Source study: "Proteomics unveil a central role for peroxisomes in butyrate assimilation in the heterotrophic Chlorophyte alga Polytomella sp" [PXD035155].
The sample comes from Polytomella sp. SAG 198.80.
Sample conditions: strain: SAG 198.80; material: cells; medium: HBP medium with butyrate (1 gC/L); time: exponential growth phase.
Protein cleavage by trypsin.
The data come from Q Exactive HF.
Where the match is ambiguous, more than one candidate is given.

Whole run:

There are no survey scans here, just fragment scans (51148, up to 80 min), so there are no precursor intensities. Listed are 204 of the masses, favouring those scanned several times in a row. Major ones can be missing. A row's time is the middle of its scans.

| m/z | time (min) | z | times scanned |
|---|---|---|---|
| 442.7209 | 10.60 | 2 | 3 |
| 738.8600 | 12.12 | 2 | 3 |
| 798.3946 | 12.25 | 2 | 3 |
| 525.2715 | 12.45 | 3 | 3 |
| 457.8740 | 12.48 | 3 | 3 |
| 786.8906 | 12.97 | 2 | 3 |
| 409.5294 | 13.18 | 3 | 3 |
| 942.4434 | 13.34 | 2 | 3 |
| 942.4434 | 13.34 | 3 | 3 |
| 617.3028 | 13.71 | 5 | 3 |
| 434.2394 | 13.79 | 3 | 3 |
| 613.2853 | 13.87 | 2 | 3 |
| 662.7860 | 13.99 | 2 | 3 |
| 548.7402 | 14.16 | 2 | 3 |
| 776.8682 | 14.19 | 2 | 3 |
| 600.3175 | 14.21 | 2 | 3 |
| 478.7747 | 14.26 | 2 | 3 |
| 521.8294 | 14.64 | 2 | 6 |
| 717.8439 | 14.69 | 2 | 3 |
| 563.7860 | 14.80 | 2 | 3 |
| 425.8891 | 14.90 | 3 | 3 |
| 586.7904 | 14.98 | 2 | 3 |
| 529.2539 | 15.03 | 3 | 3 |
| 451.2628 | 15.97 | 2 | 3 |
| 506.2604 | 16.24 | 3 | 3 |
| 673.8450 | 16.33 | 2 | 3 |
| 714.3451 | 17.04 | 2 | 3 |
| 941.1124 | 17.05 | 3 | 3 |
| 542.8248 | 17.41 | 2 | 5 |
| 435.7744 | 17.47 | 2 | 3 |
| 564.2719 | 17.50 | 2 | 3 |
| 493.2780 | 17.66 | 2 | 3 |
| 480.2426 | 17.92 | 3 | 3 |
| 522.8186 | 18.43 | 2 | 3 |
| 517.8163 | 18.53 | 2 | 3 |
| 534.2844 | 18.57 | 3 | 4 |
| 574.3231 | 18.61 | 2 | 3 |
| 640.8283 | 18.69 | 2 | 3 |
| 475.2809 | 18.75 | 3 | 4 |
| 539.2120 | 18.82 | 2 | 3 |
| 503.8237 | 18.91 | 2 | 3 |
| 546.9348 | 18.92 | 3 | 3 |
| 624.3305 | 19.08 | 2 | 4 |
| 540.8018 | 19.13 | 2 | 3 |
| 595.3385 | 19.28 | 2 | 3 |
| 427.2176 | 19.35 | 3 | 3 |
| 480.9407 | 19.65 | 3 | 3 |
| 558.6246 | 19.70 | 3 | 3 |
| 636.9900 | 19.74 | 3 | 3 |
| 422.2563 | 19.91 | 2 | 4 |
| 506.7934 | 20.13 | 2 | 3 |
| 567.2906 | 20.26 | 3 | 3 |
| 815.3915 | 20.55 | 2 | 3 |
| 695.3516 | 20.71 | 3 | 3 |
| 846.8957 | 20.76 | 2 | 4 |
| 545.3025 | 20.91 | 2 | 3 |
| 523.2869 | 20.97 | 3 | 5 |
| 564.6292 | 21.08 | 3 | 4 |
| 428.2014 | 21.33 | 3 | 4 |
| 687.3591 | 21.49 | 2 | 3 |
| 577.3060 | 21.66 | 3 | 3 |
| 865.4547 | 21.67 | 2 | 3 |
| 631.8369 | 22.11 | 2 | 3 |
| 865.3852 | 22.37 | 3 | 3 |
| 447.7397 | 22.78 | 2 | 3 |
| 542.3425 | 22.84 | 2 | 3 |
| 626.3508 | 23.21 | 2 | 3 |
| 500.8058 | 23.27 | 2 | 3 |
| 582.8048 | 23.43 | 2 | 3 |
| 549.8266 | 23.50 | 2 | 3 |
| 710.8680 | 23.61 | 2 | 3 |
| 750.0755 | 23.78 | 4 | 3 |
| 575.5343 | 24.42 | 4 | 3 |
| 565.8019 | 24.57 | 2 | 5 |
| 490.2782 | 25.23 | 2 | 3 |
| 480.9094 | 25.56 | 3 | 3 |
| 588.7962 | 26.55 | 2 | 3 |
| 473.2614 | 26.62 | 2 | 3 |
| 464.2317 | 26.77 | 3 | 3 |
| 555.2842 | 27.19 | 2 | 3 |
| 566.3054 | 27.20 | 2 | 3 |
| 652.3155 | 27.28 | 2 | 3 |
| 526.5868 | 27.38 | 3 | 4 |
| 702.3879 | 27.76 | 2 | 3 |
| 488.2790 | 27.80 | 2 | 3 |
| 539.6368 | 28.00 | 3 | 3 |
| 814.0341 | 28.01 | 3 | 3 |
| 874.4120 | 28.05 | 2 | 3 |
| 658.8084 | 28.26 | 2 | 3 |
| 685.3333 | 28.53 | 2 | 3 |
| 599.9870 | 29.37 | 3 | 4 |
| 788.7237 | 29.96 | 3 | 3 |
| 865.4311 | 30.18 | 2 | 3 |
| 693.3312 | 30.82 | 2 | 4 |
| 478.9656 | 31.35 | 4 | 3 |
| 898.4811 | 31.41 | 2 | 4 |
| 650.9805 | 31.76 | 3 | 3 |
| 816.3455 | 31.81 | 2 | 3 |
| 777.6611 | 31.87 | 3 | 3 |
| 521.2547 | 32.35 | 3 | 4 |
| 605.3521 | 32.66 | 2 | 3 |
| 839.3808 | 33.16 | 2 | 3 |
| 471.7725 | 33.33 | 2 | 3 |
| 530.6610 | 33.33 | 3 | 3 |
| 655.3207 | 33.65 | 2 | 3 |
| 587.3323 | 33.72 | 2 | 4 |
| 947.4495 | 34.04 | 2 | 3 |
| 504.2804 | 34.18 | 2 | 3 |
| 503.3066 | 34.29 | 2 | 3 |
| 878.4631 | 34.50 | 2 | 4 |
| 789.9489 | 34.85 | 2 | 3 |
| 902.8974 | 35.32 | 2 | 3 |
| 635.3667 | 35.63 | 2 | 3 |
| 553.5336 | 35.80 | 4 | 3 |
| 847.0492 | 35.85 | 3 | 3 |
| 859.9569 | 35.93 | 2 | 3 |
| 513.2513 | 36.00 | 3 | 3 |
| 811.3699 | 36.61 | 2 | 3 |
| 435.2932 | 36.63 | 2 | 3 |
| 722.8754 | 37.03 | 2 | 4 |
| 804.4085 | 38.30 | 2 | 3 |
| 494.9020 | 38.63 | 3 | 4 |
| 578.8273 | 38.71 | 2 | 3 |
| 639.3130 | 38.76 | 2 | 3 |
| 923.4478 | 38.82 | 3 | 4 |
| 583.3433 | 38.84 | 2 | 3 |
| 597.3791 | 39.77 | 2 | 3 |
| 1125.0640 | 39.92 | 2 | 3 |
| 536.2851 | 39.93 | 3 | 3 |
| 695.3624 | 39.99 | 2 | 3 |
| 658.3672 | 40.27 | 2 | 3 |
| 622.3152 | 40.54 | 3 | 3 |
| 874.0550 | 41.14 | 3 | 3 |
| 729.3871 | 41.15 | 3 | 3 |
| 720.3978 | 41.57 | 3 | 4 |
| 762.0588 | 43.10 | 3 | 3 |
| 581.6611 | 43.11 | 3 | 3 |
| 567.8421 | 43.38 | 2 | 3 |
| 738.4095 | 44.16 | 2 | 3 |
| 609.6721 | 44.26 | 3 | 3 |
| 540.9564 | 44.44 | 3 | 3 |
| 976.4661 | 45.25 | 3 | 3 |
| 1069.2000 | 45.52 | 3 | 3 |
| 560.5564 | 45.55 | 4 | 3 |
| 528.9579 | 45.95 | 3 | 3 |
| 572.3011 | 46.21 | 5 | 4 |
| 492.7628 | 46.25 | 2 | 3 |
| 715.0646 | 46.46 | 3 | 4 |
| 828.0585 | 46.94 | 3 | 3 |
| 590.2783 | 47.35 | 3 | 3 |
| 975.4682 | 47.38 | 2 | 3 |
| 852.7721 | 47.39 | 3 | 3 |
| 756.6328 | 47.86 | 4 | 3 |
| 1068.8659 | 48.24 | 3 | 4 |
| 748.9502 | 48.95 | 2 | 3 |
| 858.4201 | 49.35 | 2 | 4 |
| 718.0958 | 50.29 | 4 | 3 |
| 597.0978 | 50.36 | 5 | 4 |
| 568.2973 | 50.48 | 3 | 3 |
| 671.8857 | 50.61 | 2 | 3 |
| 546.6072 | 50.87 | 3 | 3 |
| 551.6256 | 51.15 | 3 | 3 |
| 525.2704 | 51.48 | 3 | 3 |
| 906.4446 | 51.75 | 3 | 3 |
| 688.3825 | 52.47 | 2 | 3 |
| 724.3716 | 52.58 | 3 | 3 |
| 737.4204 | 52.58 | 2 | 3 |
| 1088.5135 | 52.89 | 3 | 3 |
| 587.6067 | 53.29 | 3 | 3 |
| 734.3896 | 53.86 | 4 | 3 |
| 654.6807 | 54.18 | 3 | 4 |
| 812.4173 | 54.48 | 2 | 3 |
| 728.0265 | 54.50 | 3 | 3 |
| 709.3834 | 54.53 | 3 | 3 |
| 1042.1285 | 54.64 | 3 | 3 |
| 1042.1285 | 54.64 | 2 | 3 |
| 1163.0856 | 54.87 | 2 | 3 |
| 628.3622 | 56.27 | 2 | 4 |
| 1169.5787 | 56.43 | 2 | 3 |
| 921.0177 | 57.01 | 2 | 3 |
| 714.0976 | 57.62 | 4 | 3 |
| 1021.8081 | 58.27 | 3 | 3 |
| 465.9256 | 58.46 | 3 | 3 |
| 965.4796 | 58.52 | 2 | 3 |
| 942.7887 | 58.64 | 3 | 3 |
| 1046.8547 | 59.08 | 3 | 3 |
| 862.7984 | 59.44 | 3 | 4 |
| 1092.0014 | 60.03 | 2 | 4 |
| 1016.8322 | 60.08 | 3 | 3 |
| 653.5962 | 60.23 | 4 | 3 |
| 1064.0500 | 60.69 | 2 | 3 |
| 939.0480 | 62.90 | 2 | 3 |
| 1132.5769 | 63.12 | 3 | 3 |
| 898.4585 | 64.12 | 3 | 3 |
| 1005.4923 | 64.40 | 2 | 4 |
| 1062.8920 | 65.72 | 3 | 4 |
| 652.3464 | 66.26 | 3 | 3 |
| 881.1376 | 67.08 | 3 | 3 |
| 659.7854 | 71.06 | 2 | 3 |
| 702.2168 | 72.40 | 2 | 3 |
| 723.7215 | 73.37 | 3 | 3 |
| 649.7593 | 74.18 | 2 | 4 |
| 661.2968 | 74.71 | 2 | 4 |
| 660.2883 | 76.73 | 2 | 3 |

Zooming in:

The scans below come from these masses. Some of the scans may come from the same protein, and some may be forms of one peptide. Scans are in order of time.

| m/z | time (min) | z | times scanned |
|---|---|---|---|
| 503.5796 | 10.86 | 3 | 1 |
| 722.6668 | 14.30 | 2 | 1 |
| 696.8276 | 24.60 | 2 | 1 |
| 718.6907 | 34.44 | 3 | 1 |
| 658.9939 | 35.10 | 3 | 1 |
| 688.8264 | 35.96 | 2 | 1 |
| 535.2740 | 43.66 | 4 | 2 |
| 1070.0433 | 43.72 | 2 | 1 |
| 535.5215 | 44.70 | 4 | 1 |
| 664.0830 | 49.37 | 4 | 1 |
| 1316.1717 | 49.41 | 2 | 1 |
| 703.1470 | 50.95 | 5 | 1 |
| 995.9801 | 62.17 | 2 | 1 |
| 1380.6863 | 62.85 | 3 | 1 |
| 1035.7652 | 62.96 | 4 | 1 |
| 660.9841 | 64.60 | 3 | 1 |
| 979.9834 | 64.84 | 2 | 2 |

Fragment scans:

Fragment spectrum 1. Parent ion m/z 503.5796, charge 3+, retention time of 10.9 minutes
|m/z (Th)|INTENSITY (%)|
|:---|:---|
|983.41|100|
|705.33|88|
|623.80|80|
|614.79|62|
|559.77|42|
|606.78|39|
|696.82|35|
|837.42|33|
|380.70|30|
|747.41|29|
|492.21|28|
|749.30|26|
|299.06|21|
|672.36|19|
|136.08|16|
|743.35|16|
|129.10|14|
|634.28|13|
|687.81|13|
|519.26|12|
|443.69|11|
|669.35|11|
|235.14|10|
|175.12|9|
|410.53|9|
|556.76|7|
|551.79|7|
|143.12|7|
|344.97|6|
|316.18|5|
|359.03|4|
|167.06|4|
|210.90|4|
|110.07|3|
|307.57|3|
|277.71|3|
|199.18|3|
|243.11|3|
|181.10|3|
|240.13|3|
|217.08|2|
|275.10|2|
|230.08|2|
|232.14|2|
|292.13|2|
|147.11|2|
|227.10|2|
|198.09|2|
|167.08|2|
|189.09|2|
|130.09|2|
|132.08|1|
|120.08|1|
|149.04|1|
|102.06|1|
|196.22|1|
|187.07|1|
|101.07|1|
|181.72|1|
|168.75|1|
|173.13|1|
Fragment assignments:
immonium Q	101.07
immonium E	102.06
immonium Y	136.08
y1	175.12
a2	235.14
int(YQ)	292.13
y4++	316.18
y5++	380.70
y8++	559.77
y9-H2O++	614.79
y9++	623.80
y10-NH3++	696.82
y10++	705.33
Likeliest peptide: VYQDKDEWNRR (99%)
From: Alpha-1,4 glucan phosphorylase (PPAR00522_LOCUS10682, A0A7S0V133, Polytomella parva)

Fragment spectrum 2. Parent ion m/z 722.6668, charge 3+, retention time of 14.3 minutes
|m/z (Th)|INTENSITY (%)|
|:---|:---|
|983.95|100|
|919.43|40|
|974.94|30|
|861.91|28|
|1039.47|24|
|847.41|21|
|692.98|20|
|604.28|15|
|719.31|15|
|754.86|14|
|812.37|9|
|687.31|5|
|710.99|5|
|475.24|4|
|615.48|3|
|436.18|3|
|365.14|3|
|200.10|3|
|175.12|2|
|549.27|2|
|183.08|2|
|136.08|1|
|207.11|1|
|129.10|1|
Fragment assignments:
immonium Y	136.08
y1	175.12
b2-NH3	183.08
b2	200.10
y3	475.24
y4	604.28
y5	719.31
y11++	754.86
y12++	812.37
y6	847.41
y13++	861.91
y14++	919.43
y15-H2O++	974.94
y15++	983.95
y16-NH3++	1039.47
Likeliest peptide: AQEDVDRVYQDKDEWNR (99%)
From: Alpha-1,4 glucan phosphorylase (PPAR00522_LOCUS10682, A0A7S0V133, Polytomella parva)

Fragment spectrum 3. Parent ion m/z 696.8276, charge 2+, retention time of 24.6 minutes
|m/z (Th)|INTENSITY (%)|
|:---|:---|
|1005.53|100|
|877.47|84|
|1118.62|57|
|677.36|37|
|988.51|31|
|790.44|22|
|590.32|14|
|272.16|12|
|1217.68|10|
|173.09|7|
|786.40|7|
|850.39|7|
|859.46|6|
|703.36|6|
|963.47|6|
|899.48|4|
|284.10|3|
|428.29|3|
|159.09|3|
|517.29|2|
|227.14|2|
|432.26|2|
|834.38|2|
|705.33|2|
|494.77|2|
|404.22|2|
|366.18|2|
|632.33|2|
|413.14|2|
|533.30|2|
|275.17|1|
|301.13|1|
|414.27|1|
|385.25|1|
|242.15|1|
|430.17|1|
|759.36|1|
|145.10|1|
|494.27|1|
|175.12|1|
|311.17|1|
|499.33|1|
Fragment assignments:
immonium W	159.09
y3	275.17
b2-NH3	284.10
b2	301.13
y4	404.22
b3-NH3	413.14
b3	430.17
y5	517.29
y6	632.33
y7	703.36
y8-CH4SO	786.40
y8	850.39
y9-CH4SO	899.48
y9	963.47
Likeliest peptide: WNEIM(ox)ADIEAGK (90%)
From: Alpha-1,4 glucan phosphorylase (PPAR00522_LOCUS10682, A0A7S0V133, Polytomella parva)
Likely interfering peptide: TAVIQSLSGTGSLR (2+), giving b2 173.09, y1 175.12, b3 272.16, b4 385.25, y4 432.26, y6 590.32, y7 677.36, y8 790.44, y9 877.47, y10 1005.53, y11 1118.62, y12 1217.68

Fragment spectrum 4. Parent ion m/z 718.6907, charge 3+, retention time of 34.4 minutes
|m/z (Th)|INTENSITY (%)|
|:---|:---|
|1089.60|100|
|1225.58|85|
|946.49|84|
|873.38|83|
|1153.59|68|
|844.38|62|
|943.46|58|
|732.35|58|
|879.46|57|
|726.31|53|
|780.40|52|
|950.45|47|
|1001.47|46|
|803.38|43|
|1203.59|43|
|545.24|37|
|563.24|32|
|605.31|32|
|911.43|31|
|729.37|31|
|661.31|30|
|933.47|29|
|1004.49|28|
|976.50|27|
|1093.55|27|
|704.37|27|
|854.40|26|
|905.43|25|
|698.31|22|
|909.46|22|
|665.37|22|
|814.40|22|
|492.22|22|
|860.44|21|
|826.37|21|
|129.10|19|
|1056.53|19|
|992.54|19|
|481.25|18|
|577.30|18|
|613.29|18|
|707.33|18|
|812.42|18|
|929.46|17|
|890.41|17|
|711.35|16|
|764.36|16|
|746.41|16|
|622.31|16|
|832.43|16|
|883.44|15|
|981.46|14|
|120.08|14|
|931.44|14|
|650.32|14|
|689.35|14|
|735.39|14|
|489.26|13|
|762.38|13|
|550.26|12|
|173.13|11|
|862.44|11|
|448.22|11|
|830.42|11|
Fragment assignments:
immonium F	120.08
y1-H2O	129.10
b4	448.22
y4-CH4SO	481.25
b5-H2O	545.24
b5	563.24
y10++	577.30
y6-CH4SO	665.37
a6	698.31
b6	726.31
y6	729.37
y7-CH4SO	780.40
y7-H2O	826.37
y7	844.38
b7	873.38
y8-CH4SO	879.46
y15-NH3++	909.46
y8	943.46
y9-CH4SO	992.54
b8	1001.47
b17++	1004.49
y9	1056.53
y10-CH4SO	1089.60
y10	1153.59
Likeliest peptide: FGDKDYFKPLVDAIHNM(ox)K (99%)
From: Alpha-1,4 glucan phosphorylase (PPAR00522_LOCUS10682, A0A7S0V133, Polytomella parva)

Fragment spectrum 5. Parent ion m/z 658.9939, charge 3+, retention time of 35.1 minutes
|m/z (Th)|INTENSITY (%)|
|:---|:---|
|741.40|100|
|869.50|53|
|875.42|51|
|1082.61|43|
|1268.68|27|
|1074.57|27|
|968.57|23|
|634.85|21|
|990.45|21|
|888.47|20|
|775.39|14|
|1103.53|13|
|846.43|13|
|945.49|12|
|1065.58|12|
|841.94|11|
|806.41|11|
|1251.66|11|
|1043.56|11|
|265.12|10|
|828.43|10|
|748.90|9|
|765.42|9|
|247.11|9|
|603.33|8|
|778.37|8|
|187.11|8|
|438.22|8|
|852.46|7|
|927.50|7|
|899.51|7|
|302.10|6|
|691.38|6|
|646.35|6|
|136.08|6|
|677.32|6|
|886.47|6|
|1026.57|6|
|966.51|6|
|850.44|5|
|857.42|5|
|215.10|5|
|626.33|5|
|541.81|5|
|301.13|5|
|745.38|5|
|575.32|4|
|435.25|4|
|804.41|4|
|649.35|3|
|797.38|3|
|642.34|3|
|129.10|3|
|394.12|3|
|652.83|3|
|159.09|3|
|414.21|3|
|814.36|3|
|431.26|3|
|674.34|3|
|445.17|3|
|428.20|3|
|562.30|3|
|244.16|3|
Fragment assignments:
immonium Y	136.08
immonium W	159.09
a2	265.12
int(WN)	301.13
int(ADD)	302.10
int(IWN)	414.21
int(PC(cam)R(me))	428.20
y7++	435.25
y9++	541.81
y10-NH3++	626.33
y10++	634.85
y11++	691.38
y6	741.40
y12++	748.90
y13++	806.41
y14++	841.94
y7	869.50
y8	968.57
y9-NH3	1065.58
y9	1082.61
y10-NH3	1251.66
y10	1268.68
Likeliest peptide: EYADDIWNVKPC(cam)R(me)PVV (85%) / anything else (15%)
From: Alpha-1,4 glucan phosphorylase (PPAR00522_LOCUS10682, A0A7S0V133, Polytomella parva)

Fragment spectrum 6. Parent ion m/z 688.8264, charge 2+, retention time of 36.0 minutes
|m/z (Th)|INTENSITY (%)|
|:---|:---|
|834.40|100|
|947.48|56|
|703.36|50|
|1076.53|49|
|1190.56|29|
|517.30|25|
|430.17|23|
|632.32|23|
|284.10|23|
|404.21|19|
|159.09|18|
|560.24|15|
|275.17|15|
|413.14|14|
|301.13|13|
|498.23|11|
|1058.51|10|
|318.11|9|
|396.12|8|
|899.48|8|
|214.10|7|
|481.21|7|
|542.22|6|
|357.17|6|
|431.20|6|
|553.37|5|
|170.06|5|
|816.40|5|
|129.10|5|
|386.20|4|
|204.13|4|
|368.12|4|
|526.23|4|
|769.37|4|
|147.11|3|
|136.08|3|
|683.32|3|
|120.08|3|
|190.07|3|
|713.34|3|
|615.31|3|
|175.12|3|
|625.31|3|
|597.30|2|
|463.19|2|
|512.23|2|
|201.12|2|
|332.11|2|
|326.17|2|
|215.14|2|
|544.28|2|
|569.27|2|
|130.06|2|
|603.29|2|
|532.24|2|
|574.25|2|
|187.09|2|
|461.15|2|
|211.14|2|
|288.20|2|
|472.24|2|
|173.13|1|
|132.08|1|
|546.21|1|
Relative to scan 3, this peptide measures about 16.00 Da lighter. Recurring here: scan 3's b2, b3, y3, y4, y5, y6 and y7. Moved by the same mass: that scan's y8 to 834.40, y9 to 947.48.
Fragment assignments:
y1-H2O	129.10
y1	147.11
immonium W	159.09
y2	204.13
y3	275.17
b2-NH3	284.10
b2	301.13
int(MAD)	318.11
int(NEI)	357.17
y4-H2O	386.20
y4	404.21
b3-NH3	413.14
b3	430.17
y5	517.30
b4-NH3	526.23
y6	632.32
y7	703.36
y8	834.40
y9	947.48
y10-H2O	1058.51
y10	1076.53
y11	1190.56
Likeliest peptide: WNEIMADIEAGK (99%)
From: Alpha-1,4 glucan phosphorylase (PPAR00522_LOCUS10682, A0A7S0V133, Polytomella parva)

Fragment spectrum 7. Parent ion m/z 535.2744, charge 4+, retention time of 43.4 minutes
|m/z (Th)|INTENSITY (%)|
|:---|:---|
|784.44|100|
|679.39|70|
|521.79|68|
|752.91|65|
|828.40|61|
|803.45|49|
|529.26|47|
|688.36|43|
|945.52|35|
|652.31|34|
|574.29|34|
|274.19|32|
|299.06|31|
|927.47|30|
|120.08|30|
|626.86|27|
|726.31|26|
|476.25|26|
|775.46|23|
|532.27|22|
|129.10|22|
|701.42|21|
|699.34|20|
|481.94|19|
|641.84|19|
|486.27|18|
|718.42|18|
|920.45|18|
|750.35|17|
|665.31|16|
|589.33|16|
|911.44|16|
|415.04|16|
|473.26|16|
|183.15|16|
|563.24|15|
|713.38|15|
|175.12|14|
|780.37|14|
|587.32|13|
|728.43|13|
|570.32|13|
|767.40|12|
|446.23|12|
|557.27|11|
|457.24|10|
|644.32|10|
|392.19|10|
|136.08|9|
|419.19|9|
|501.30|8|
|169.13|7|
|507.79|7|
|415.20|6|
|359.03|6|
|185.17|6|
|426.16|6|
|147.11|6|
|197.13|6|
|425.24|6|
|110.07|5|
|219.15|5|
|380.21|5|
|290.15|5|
Against scan 4, the neutral mass is about 15.98 Da lighter. Recurring here: scan 4's b5 and b6. Moved by the same mass: scan 4's y6 to 713.38, y7 to 828.40, y8 to 927.47.
Fragment assignments:
immonium H	110.07
immonium F	120.08
y1-H2O	129.10
immonium Y	136.08
y1	147.11
y3	392.19
y4	529.26
b5	563.24
y6	713.38
b6	726.31
y7	828.40
y8	927.47
Likeliest peptide: FGDKDYFKPLVDAIHNMK (90%)
From: Alpha-1,4 glucan phosphorylase (PPAR00522_LOCUS10682, A0A7S0V133, Polytomella parva)

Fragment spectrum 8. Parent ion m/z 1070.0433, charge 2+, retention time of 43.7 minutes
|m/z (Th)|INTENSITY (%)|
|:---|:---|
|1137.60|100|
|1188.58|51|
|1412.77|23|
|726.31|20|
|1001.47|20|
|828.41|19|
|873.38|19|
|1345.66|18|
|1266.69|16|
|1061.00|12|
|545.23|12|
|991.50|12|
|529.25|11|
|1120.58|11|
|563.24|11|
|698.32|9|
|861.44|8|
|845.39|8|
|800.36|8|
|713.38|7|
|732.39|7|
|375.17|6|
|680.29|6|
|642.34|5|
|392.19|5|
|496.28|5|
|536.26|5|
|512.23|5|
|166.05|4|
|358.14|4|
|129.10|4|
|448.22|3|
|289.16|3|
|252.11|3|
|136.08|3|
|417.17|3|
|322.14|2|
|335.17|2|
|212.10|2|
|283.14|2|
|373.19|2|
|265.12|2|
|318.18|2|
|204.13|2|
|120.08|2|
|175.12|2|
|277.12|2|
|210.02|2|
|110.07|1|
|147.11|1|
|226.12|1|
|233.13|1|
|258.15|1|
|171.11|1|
Fragment assignments:
immonium H	110.07
immonium F	120.08
y1-H2O	129.10
immonium Y	136.08
y1	147.11
int(HN)	252.11
y3-NH3	375.17
y3	392.19
b4	448.22
int(PLVDA)	496.28
y4-NH3	512.23
y4	529.25
b5-H2O	545.23
b5	563.24
y5	642.34
a6	698.32
y6	713.38
b6	726.31
y7	828.41
b7	873.38
b8	1001.47
y10-NH3	1120.58
y10	1137.60
y12	1412.77
Likeliest peptide: FGDKDYFKPLVDAIHNMK via the M+1 peak (99%)
From: Alpha-1,4 glucan phosphorylase (PPAR00522_LOCUS10682, A0A7S0V133, Polytomella parva)

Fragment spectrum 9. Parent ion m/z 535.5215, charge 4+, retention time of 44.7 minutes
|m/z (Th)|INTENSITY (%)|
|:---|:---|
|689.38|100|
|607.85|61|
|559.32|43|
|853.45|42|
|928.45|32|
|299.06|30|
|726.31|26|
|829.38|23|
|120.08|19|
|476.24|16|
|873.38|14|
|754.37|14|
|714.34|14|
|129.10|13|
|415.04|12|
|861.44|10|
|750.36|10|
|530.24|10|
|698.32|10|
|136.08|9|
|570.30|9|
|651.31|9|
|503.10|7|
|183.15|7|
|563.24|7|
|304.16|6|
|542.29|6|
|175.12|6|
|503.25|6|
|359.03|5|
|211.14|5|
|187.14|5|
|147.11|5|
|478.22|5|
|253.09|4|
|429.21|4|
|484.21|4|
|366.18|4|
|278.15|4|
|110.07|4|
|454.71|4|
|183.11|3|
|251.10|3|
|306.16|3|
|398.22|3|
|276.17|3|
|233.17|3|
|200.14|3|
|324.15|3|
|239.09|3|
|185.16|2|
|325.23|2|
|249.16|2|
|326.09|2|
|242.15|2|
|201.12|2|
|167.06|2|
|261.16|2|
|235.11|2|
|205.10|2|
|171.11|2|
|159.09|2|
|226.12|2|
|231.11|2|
Relative to scan 7, the neutral mass is about 0.99 Da heavier. Shared peaks include that scan's b5, b6 and y1. Shifted by that mass: that scan's y4 to 530.24, y7 to 829.38, y8 to 928.45.
Fragment assignments:
immonium H	110.07
immonium F	120.08
y1-H2O	129.10
immonium Y	136.08
y1	147.11
b2	205.10
y2	278.15
int(IHN(deam))	366.18
y4	530.24
b5	563.24
a6	698.32
b6	726.31
y7	829.38
b7	873.38
y8	928.45
Likeliest peptide: FGDKDYFKPLVDAIHN(deam)MK (95%)
From: Alpha-1,4 glucan phosphorylase (PPAR00522_LOCUS10682, A0A7S0V133, Polytomella parva)

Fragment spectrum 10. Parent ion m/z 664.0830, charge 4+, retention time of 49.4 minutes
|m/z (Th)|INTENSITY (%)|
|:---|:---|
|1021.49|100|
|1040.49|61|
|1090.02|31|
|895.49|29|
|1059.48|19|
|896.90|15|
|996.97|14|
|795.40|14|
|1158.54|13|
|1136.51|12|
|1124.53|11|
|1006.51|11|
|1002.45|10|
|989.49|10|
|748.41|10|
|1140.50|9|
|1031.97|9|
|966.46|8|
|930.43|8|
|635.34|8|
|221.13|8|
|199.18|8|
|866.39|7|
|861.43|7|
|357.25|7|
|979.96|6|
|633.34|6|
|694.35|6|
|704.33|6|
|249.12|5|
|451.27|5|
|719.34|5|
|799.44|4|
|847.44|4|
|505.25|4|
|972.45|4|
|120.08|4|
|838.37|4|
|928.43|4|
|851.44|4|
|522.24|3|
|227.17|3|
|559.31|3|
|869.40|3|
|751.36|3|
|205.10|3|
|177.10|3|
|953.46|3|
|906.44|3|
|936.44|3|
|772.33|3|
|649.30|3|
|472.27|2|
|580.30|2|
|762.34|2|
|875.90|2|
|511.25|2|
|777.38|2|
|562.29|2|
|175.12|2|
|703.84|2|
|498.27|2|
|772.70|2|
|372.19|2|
Fragment assignments:
immonium F	120.08
y1	175.12
a2	199.18
int(TF-CO)	221.13
b2	227.17
int(TF)	249.12
int(SIGN)	372.19
y3	451.27
y8++	511.25
y4-H2O	562.29
y4	580.30
y5	694.35
b7	748.41
y6-H2O	777.38
y6	795.40
y15++	896.90
y7-H2O	906.44
y16++	953.46
y17++	996.97
y8	1021.49
y18-NH3++	1031.97
y18++	1040.49
y19++	1090.02
y9-H2O	1140.50
Likeliest peptide: IITFVSSIGNVINHDPETNEYLR and a sodium ion in place of a proton (+21.982 Da), position not fixed by the fragments (90%)
From: Alpha-1,4 glucan phosphorylase (PPAR00522_LOCUS10682, A0A7S0V133, Polytomella parva)

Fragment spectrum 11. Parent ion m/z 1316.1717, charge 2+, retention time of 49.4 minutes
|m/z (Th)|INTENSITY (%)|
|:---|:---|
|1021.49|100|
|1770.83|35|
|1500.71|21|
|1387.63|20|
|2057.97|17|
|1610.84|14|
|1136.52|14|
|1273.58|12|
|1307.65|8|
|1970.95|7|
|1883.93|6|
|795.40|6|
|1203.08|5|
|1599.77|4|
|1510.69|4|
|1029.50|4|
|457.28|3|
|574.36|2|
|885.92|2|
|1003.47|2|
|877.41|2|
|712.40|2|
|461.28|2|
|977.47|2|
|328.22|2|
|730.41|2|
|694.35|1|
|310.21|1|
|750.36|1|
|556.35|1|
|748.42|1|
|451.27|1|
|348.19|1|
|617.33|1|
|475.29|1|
Relative to scan 10, the neutral mass is about 21.97 Da lighter. The peaks in common include scan 10's b7, y3, y5, y6 and y8. Shifted by that mass, divided by the ion's charge: scan 10's y15++ to 885.92, y18++ to 1029.50.
Fragment assignments:
b3-H2O	310.21
b3	328.22
int(TFV)	348.19
y3	451.27
b4-H2O	457.28
int(ITFV)	461.28
b4	475.29
b5-H2O	556.35
b5	574.36
y5	694.35
b7-H2O	730.41
b7	748.42
y6	795.40
y15-NH3++	877.41
y15++	885.92
y17-NH3++	977.47
y8	1021.49
y18++	1029.50
y9	1136.52
y21++	1203.08
y10	1273.58
p-NH3++	1307.65
y11	1387.63
y12	1500.71
y13	1599.77
b15	1610.84
y15	1770.83
y16	1883.93
y17	1970.95
y18	2057.97
Likeliest peptide: IITFVSSIGNVINHDPETNEYLR (99%)
From: Alpha-1,4 glucan phosphorylase (PPAR00522_LOCUS10682, A0A7S0V133, Polytomella parva)

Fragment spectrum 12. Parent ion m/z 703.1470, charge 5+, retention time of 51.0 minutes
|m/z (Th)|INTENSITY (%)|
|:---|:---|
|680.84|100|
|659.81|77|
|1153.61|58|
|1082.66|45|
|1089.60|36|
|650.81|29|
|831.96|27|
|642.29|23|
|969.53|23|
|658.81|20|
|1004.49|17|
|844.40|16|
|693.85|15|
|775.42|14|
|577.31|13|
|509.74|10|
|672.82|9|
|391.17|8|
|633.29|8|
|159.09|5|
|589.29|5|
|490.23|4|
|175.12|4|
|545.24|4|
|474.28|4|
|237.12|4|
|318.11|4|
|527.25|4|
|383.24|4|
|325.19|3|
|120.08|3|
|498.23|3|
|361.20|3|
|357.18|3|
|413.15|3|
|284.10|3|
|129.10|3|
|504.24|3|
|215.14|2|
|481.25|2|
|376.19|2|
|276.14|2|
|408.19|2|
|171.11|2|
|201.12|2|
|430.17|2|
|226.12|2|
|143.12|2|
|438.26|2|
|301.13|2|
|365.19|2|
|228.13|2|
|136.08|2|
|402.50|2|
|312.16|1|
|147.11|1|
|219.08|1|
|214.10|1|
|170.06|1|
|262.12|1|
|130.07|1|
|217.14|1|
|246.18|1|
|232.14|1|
Relative to scan 4, this peptide measures about 1357.65 Da heavier. The peaks in common include that scan's y7, y10 and y10++.
Fragment assignments:
immonium F	120.08
y1-H2O	129.10
immonium Y	136.08
y1	147.11
immonium W	159.09
y2-H2O	276.14
b2-NH3	284.10
b2	301.13
y6++	365.19
y3	408.19
b3-NH3	413.15
y4-CH4SO	481.25
y4	545.24
y10++	577.31
y7	844.40
y10-CH4SO	1089.60
y10	1153.61
Likeliest peptide: WNEIMADIEAGKFGDKDYFKPLVDAIHNM(ox)K (90%)
From: Alpha-1,4 glucan phosphorylase (PPAR00522_LOCUS10682, A0A7S0V133, Polytomella parva)

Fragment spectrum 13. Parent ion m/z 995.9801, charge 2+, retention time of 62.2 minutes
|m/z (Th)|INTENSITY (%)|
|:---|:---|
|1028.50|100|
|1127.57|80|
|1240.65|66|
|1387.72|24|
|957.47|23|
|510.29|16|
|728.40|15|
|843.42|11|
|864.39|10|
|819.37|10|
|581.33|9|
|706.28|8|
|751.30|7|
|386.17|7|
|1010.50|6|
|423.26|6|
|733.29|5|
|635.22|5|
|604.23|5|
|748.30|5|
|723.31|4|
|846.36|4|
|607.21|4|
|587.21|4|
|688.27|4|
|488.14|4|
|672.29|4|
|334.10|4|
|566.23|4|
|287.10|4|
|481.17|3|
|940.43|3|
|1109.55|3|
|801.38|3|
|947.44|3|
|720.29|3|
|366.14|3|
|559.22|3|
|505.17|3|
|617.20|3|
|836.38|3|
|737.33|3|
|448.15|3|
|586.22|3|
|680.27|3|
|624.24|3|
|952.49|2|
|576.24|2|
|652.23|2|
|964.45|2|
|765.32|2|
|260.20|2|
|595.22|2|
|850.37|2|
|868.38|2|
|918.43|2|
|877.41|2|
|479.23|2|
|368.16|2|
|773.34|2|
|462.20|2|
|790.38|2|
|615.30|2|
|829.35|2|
Fragment assignments:
y2	260.20
int(GND)	287.10
int(DW(diox))	334.10
int(W(diox)F)	366.14
b4-H2O	368.16
b4	386.17
y3	423.26
int(NDW(diox))	448.15
int(W(diox)FL)	479.23
int(DW(diox)F)	481.17
int(GNDW(diox))	505.17
y4	510.29
a5	576.24
y5	581.33
b5-H2O	586.22
b5-NH3	587.21
b5	604.23
a6	723.31
y6	728.40
b6-H2O	733.29
b6	751.30
y7	843.42
b7	864.39
y8	957.47
y9-H2O	1010.50
y9	1028.50
y10	1127.57
y11	1240.65
y12	1387.72
Likeliest peptide: VGNDW(diox)FLVANDFASYLK (90%)
From: Alpha-1,4 glucan phosphorylase (PPAR00522_LOCUS10682, A0A7S0V133, Polytomella parva)

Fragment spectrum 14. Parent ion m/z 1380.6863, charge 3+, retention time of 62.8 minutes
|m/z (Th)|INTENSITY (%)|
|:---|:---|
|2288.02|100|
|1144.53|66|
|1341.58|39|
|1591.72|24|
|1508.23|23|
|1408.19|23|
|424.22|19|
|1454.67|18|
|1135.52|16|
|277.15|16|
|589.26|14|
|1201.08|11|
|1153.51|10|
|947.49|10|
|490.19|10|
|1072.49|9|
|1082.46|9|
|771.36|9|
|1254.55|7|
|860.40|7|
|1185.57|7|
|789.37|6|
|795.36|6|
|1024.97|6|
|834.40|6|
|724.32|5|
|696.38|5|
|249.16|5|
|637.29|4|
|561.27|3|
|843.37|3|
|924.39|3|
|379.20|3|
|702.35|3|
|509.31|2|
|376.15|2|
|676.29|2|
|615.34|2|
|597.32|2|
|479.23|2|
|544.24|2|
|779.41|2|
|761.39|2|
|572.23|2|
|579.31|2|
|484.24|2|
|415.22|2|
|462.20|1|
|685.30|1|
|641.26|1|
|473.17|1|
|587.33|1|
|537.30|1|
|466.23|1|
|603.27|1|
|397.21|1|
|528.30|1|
Fragment assignments:
a2	249.16
b2	277.15
int(PDY)	376.15
int(LAET)	415.22
b3	424.22
y4-NH3	462.20
int(LSQH)	466.23
y4	479.23
int(PDYN)	490.19
a4	509.31
b4	537.30
int(PDYNV)	589.26
y6	637.29
y7	724.32
y8	795.36
y17++	860.40
y9	924.39
y20++	1024.97
y11	1082.46
y23-H2O++	1135.52
y23++	1144.53
y12	1153.51
y24++	1201.08
y13	1254.55
y14	1341.58
y28++	1408.19
y15	1454.67
y30++	1508.23
y16	1591.72
Likeliest peptide: LYFLPDYNVSLAETIIPAAELSQHISTAGTEASGTSNMK (99%)
From: Alpha-1,4 glucan phosphorylase (PPAR00522_LOCUS10682, A0A7S0V133, Polytomella parva)

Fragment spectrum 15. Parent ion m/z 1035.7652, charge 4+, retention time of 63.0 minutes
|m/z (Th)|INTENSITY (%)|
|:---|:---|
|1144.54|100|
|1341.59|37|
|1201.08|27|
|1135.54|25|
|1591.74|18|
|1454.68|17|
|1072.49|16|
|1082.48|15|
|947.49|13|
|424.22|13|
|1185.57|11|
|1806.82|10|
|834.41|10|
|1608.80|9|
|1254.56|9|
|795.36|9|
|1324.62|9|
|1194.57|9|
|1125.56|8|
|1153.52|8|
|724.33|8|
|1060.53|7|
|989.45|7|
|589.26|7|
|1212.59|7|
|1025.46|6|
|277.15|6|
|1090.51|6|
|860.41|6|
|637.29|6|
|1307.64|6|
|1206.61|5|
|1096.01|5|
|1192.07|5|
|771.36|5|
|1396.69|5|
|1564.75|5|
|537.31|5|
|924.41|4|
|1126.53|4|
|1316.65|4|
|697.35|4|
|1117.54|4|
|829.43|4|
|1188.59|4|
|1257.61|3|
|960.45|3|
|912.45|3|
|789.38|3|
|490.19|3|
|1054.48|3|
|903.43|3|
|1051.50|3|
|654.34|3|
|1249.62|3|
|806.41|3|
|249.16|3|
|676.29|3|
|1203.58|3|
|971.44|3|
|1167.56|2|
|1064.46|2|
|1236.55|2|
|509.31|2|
The same neutral mass as scan 14, in a different charge state and at about the same time. Recurring here: scan 14's y12, y13, y14, y15, y16, y17++, y23++ and y24++.
Fragment assignments:
a2	249.16
b2	277.15
b3	424.22
int(PDYN)	490.19
a4	509.31
b4	537.31
int(PDYNV)	589.26
y6	637.29
int(PDYNVS)	676.29
y7	724.33
y8	795.36
y17++	860.41
b7	912.45
y9	924.41
y19++	960.45
y10	1025.46
y21-H2O++	1051.50
y11-H2O	1064.46
y11	1082.48
y22++	1096.01
b9	1125.56
y23-H2O++	1135.54
y23++	1144.54
y12	1153.52
y24-H2O++	1192.07
b10-H2O	1194.57
y24++	1201.08
b10	1212.59
y13-H2O	1236.55
y13	1254.56
y25++	1257.61
y14	1341.59
b12	1396.69
y15	1454.68
y16	1591.74
b30++	1608.80
y18	1806.82
Likeliest peptide: LYFLPDYNVSLAETIIPAAELSQHISTAGTEASGTSNMK (99%)
From: Alpha-1,4 glucan phosphorylase (PPAR00522_LOCUS10682, A0A7S0V133, Polytomella parva)

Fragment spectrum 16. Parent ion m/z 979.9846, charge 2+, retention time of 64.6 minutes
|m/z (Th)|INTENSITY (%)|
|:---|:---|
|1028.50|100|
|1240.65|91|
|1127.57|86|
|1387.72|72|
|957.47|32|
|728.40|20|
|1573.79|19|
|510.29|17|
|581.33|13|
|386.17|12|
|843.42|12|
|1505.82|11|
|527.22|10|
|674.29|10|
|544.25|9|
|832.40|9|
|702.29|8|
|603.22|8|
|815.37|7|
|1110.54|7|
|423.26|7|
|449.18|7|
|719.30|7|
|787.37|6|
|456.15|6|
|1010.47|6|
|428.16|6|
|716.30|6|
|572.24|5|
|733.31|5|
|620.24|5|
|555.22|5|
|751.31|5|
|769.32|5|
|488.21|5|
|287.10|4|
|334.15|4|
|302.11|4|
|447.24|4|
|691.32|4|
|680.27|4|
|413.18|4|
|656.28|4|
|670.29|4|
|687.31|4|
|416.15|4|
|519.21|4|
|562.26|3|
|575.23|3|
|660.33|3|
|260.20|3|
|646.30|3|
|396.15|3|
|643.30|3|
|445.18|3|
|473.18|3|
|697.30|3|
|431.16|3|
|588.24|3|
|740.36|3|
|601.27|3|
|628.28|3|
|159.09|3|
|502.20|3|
Against scan 13, the neutral mass is about 31.99 Da lighter. Shared peaks include scan 13's y5, y6, y7, y8, y9, y10, y11 and y12. Shifted by that mass: that scan's b5 to 572.24, b6 to 719.30, b7 to 832.40.
Fragment assignments:
immonium W	159.09
y2	260.20
int(GND)	287.10
int(DW)	302.11
int(WF)	334.15
b4	386.17
int(NDW)	416.15
y3	423.26
int(WFL)	447.24
int(DWF)	449.18
int(GNDW)	473.18
y4	510.29
a5	544.25
b5-NH3	555.22
int(DWFL)	562.26
b5	572.24
y5	581.33
a6	691.32
b6-NH3	702.29
b6	719.30
y6	728.40
b7-NH3	815.37
b7	832.40
y7	843.42
y8	957.47
y9	1028.50
y10-NH3	1110.54
y10	1127.57
y11	1240.65
y12	1387.72
y13	1573.79
Likeliest peptide: VGNDWFLVANDFASYLK (99%)
From: Alpha-1,4 glucan phosphorylase (PPAR00522_LOCUS10682, A0A7S0V133, Polytomella parva)

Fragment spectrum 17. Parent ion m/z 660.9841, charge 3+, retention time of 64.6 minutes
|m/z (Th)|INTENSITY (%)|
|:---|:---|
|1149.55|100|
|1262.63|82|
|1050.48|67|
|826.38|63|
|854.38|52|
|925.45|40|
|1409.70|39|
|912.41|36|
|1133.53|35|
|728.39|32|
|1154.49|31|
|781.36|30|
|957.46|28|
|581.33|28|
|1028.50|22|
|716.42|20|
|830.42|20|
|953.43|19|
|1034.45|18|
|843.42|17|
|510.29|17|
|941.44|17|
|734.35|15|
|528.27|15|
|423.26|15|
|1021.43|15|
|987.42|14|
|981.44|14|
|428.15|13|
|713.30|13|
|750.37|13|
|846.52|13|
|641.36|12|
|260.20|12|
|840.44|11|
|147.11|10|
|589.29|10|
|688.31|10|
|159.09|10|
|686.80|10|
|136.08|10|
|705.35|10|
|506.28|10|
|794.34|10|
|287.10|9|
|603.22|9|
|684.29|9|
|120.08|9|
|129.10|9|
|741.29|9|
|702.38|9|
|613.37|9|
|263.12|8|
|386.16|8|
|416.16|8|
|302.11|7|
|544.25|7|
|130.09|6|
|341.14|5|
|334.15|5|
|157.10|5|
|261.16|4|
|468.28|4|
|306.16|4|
Fragment assignments: no assignments
Likeliest peptide: not identified

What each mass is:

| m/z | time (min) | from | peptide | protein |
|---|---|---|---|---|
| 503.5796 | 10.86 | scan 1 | VYQDKDEWNRR | Alpha-1,4 glucan phosphorylase (A0A7S0V133) |
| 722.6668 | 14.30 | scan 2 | AQEDVDRVYQDKDEWNR | Alpha-1,4 glucan phosphorylase (A0A7S0V133) |
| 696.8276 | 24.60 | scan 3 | WNEIM(ox)ADIEAGK | Alpha-1,4 glucan phosphorylase (A0A7S0V133) |
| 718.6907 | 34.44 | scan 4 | FGDKDYFKPLVDAIHNM(ox)K | Alpha-1,4 glucan phosphorylase (A0A7S0V133) |
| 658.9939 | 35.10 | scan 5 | EYADDIWNVKPC(cam)R(me)PVV | Alpha-1,4 glucan phosphorylase (A0A7S0V133) |
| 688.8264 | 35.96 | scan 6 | WNEIMADIEAGK | Alpha-1,4 glucan phosphorylase (A0A7S0V133) |
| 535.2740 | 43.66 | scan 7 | FGDKDYFKPLVDAIHNMK | Alpha-1,4 glucan phosphorylase (A0A7S0V133) |
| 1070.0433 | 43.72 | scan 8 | FGDKDYFKPLVDAIHNMK via the M+1 peak | Alpha-1,4 glucan phosphorylase (A0A7S0V133) |
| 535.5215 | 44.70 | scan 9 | FGDKDYFKPLVDAIHN(deam)MK | Alpha-1,4 glucan phosphorylase (A0A7S0V133) |
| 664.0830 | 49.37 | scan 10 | IITFVSSIGNVINHDPETNEYLR and a sodium ion in place of a proton (+21.982 Da), position not fixed by the fragments | Alpha-1,4 glucan phosphorylase (A0A7S0V133) |
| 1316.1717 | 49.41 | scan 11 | IITFVSSIGNVINHDPETNEYLR | Alpha-1,4 glucan phosphorylase (A0A7S0V133) |
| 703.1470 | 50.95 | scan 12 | WNEIMADIEAGKFGDKDYFKPLVDAIHNM(ox)K | Alpha-1,4 glucan phosphorylase (A0A7S0V133) |
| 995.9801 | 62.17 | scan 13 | VGNDW(diox)FLVANDFASYLK | Alpha-1,4 glucan phosphorylase (A0A7S0V133) |
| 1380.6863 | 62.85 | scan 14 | LYFLPDYNVSLAETIIPAAELSQHISTAGTEASGTSNMK | Alpha-1,4 glucan phosphorylase (A0A7S0V133) |
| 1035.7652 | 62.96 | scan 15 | LYFLPDYNVSLAETIIPAAELSQHISTAGTEASGTSNMK | Alpha-1,4 glucan phosphorylase (A0A7S0V133) |
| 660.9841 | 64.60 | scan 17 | unknown | - |
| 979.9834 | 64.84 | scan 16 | VGNDWFLVANDFASYLK | Alpha-1,4 glucan phosphorylase (A0A7S0V133) |

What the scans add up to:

- Scans 1, 2, 3, 4, 5, 6, 7, 8, 9, 10, 11, 12, 13, 14, 15 and 16: 9 peptides of Alpha-1,4 glucan phosphorylase (PPAR00522_LOCUS10682, A0A7S0V133, Polytomella parva). These scans cover residues 666-727, 781-845 and 864-879 of its 879 residues.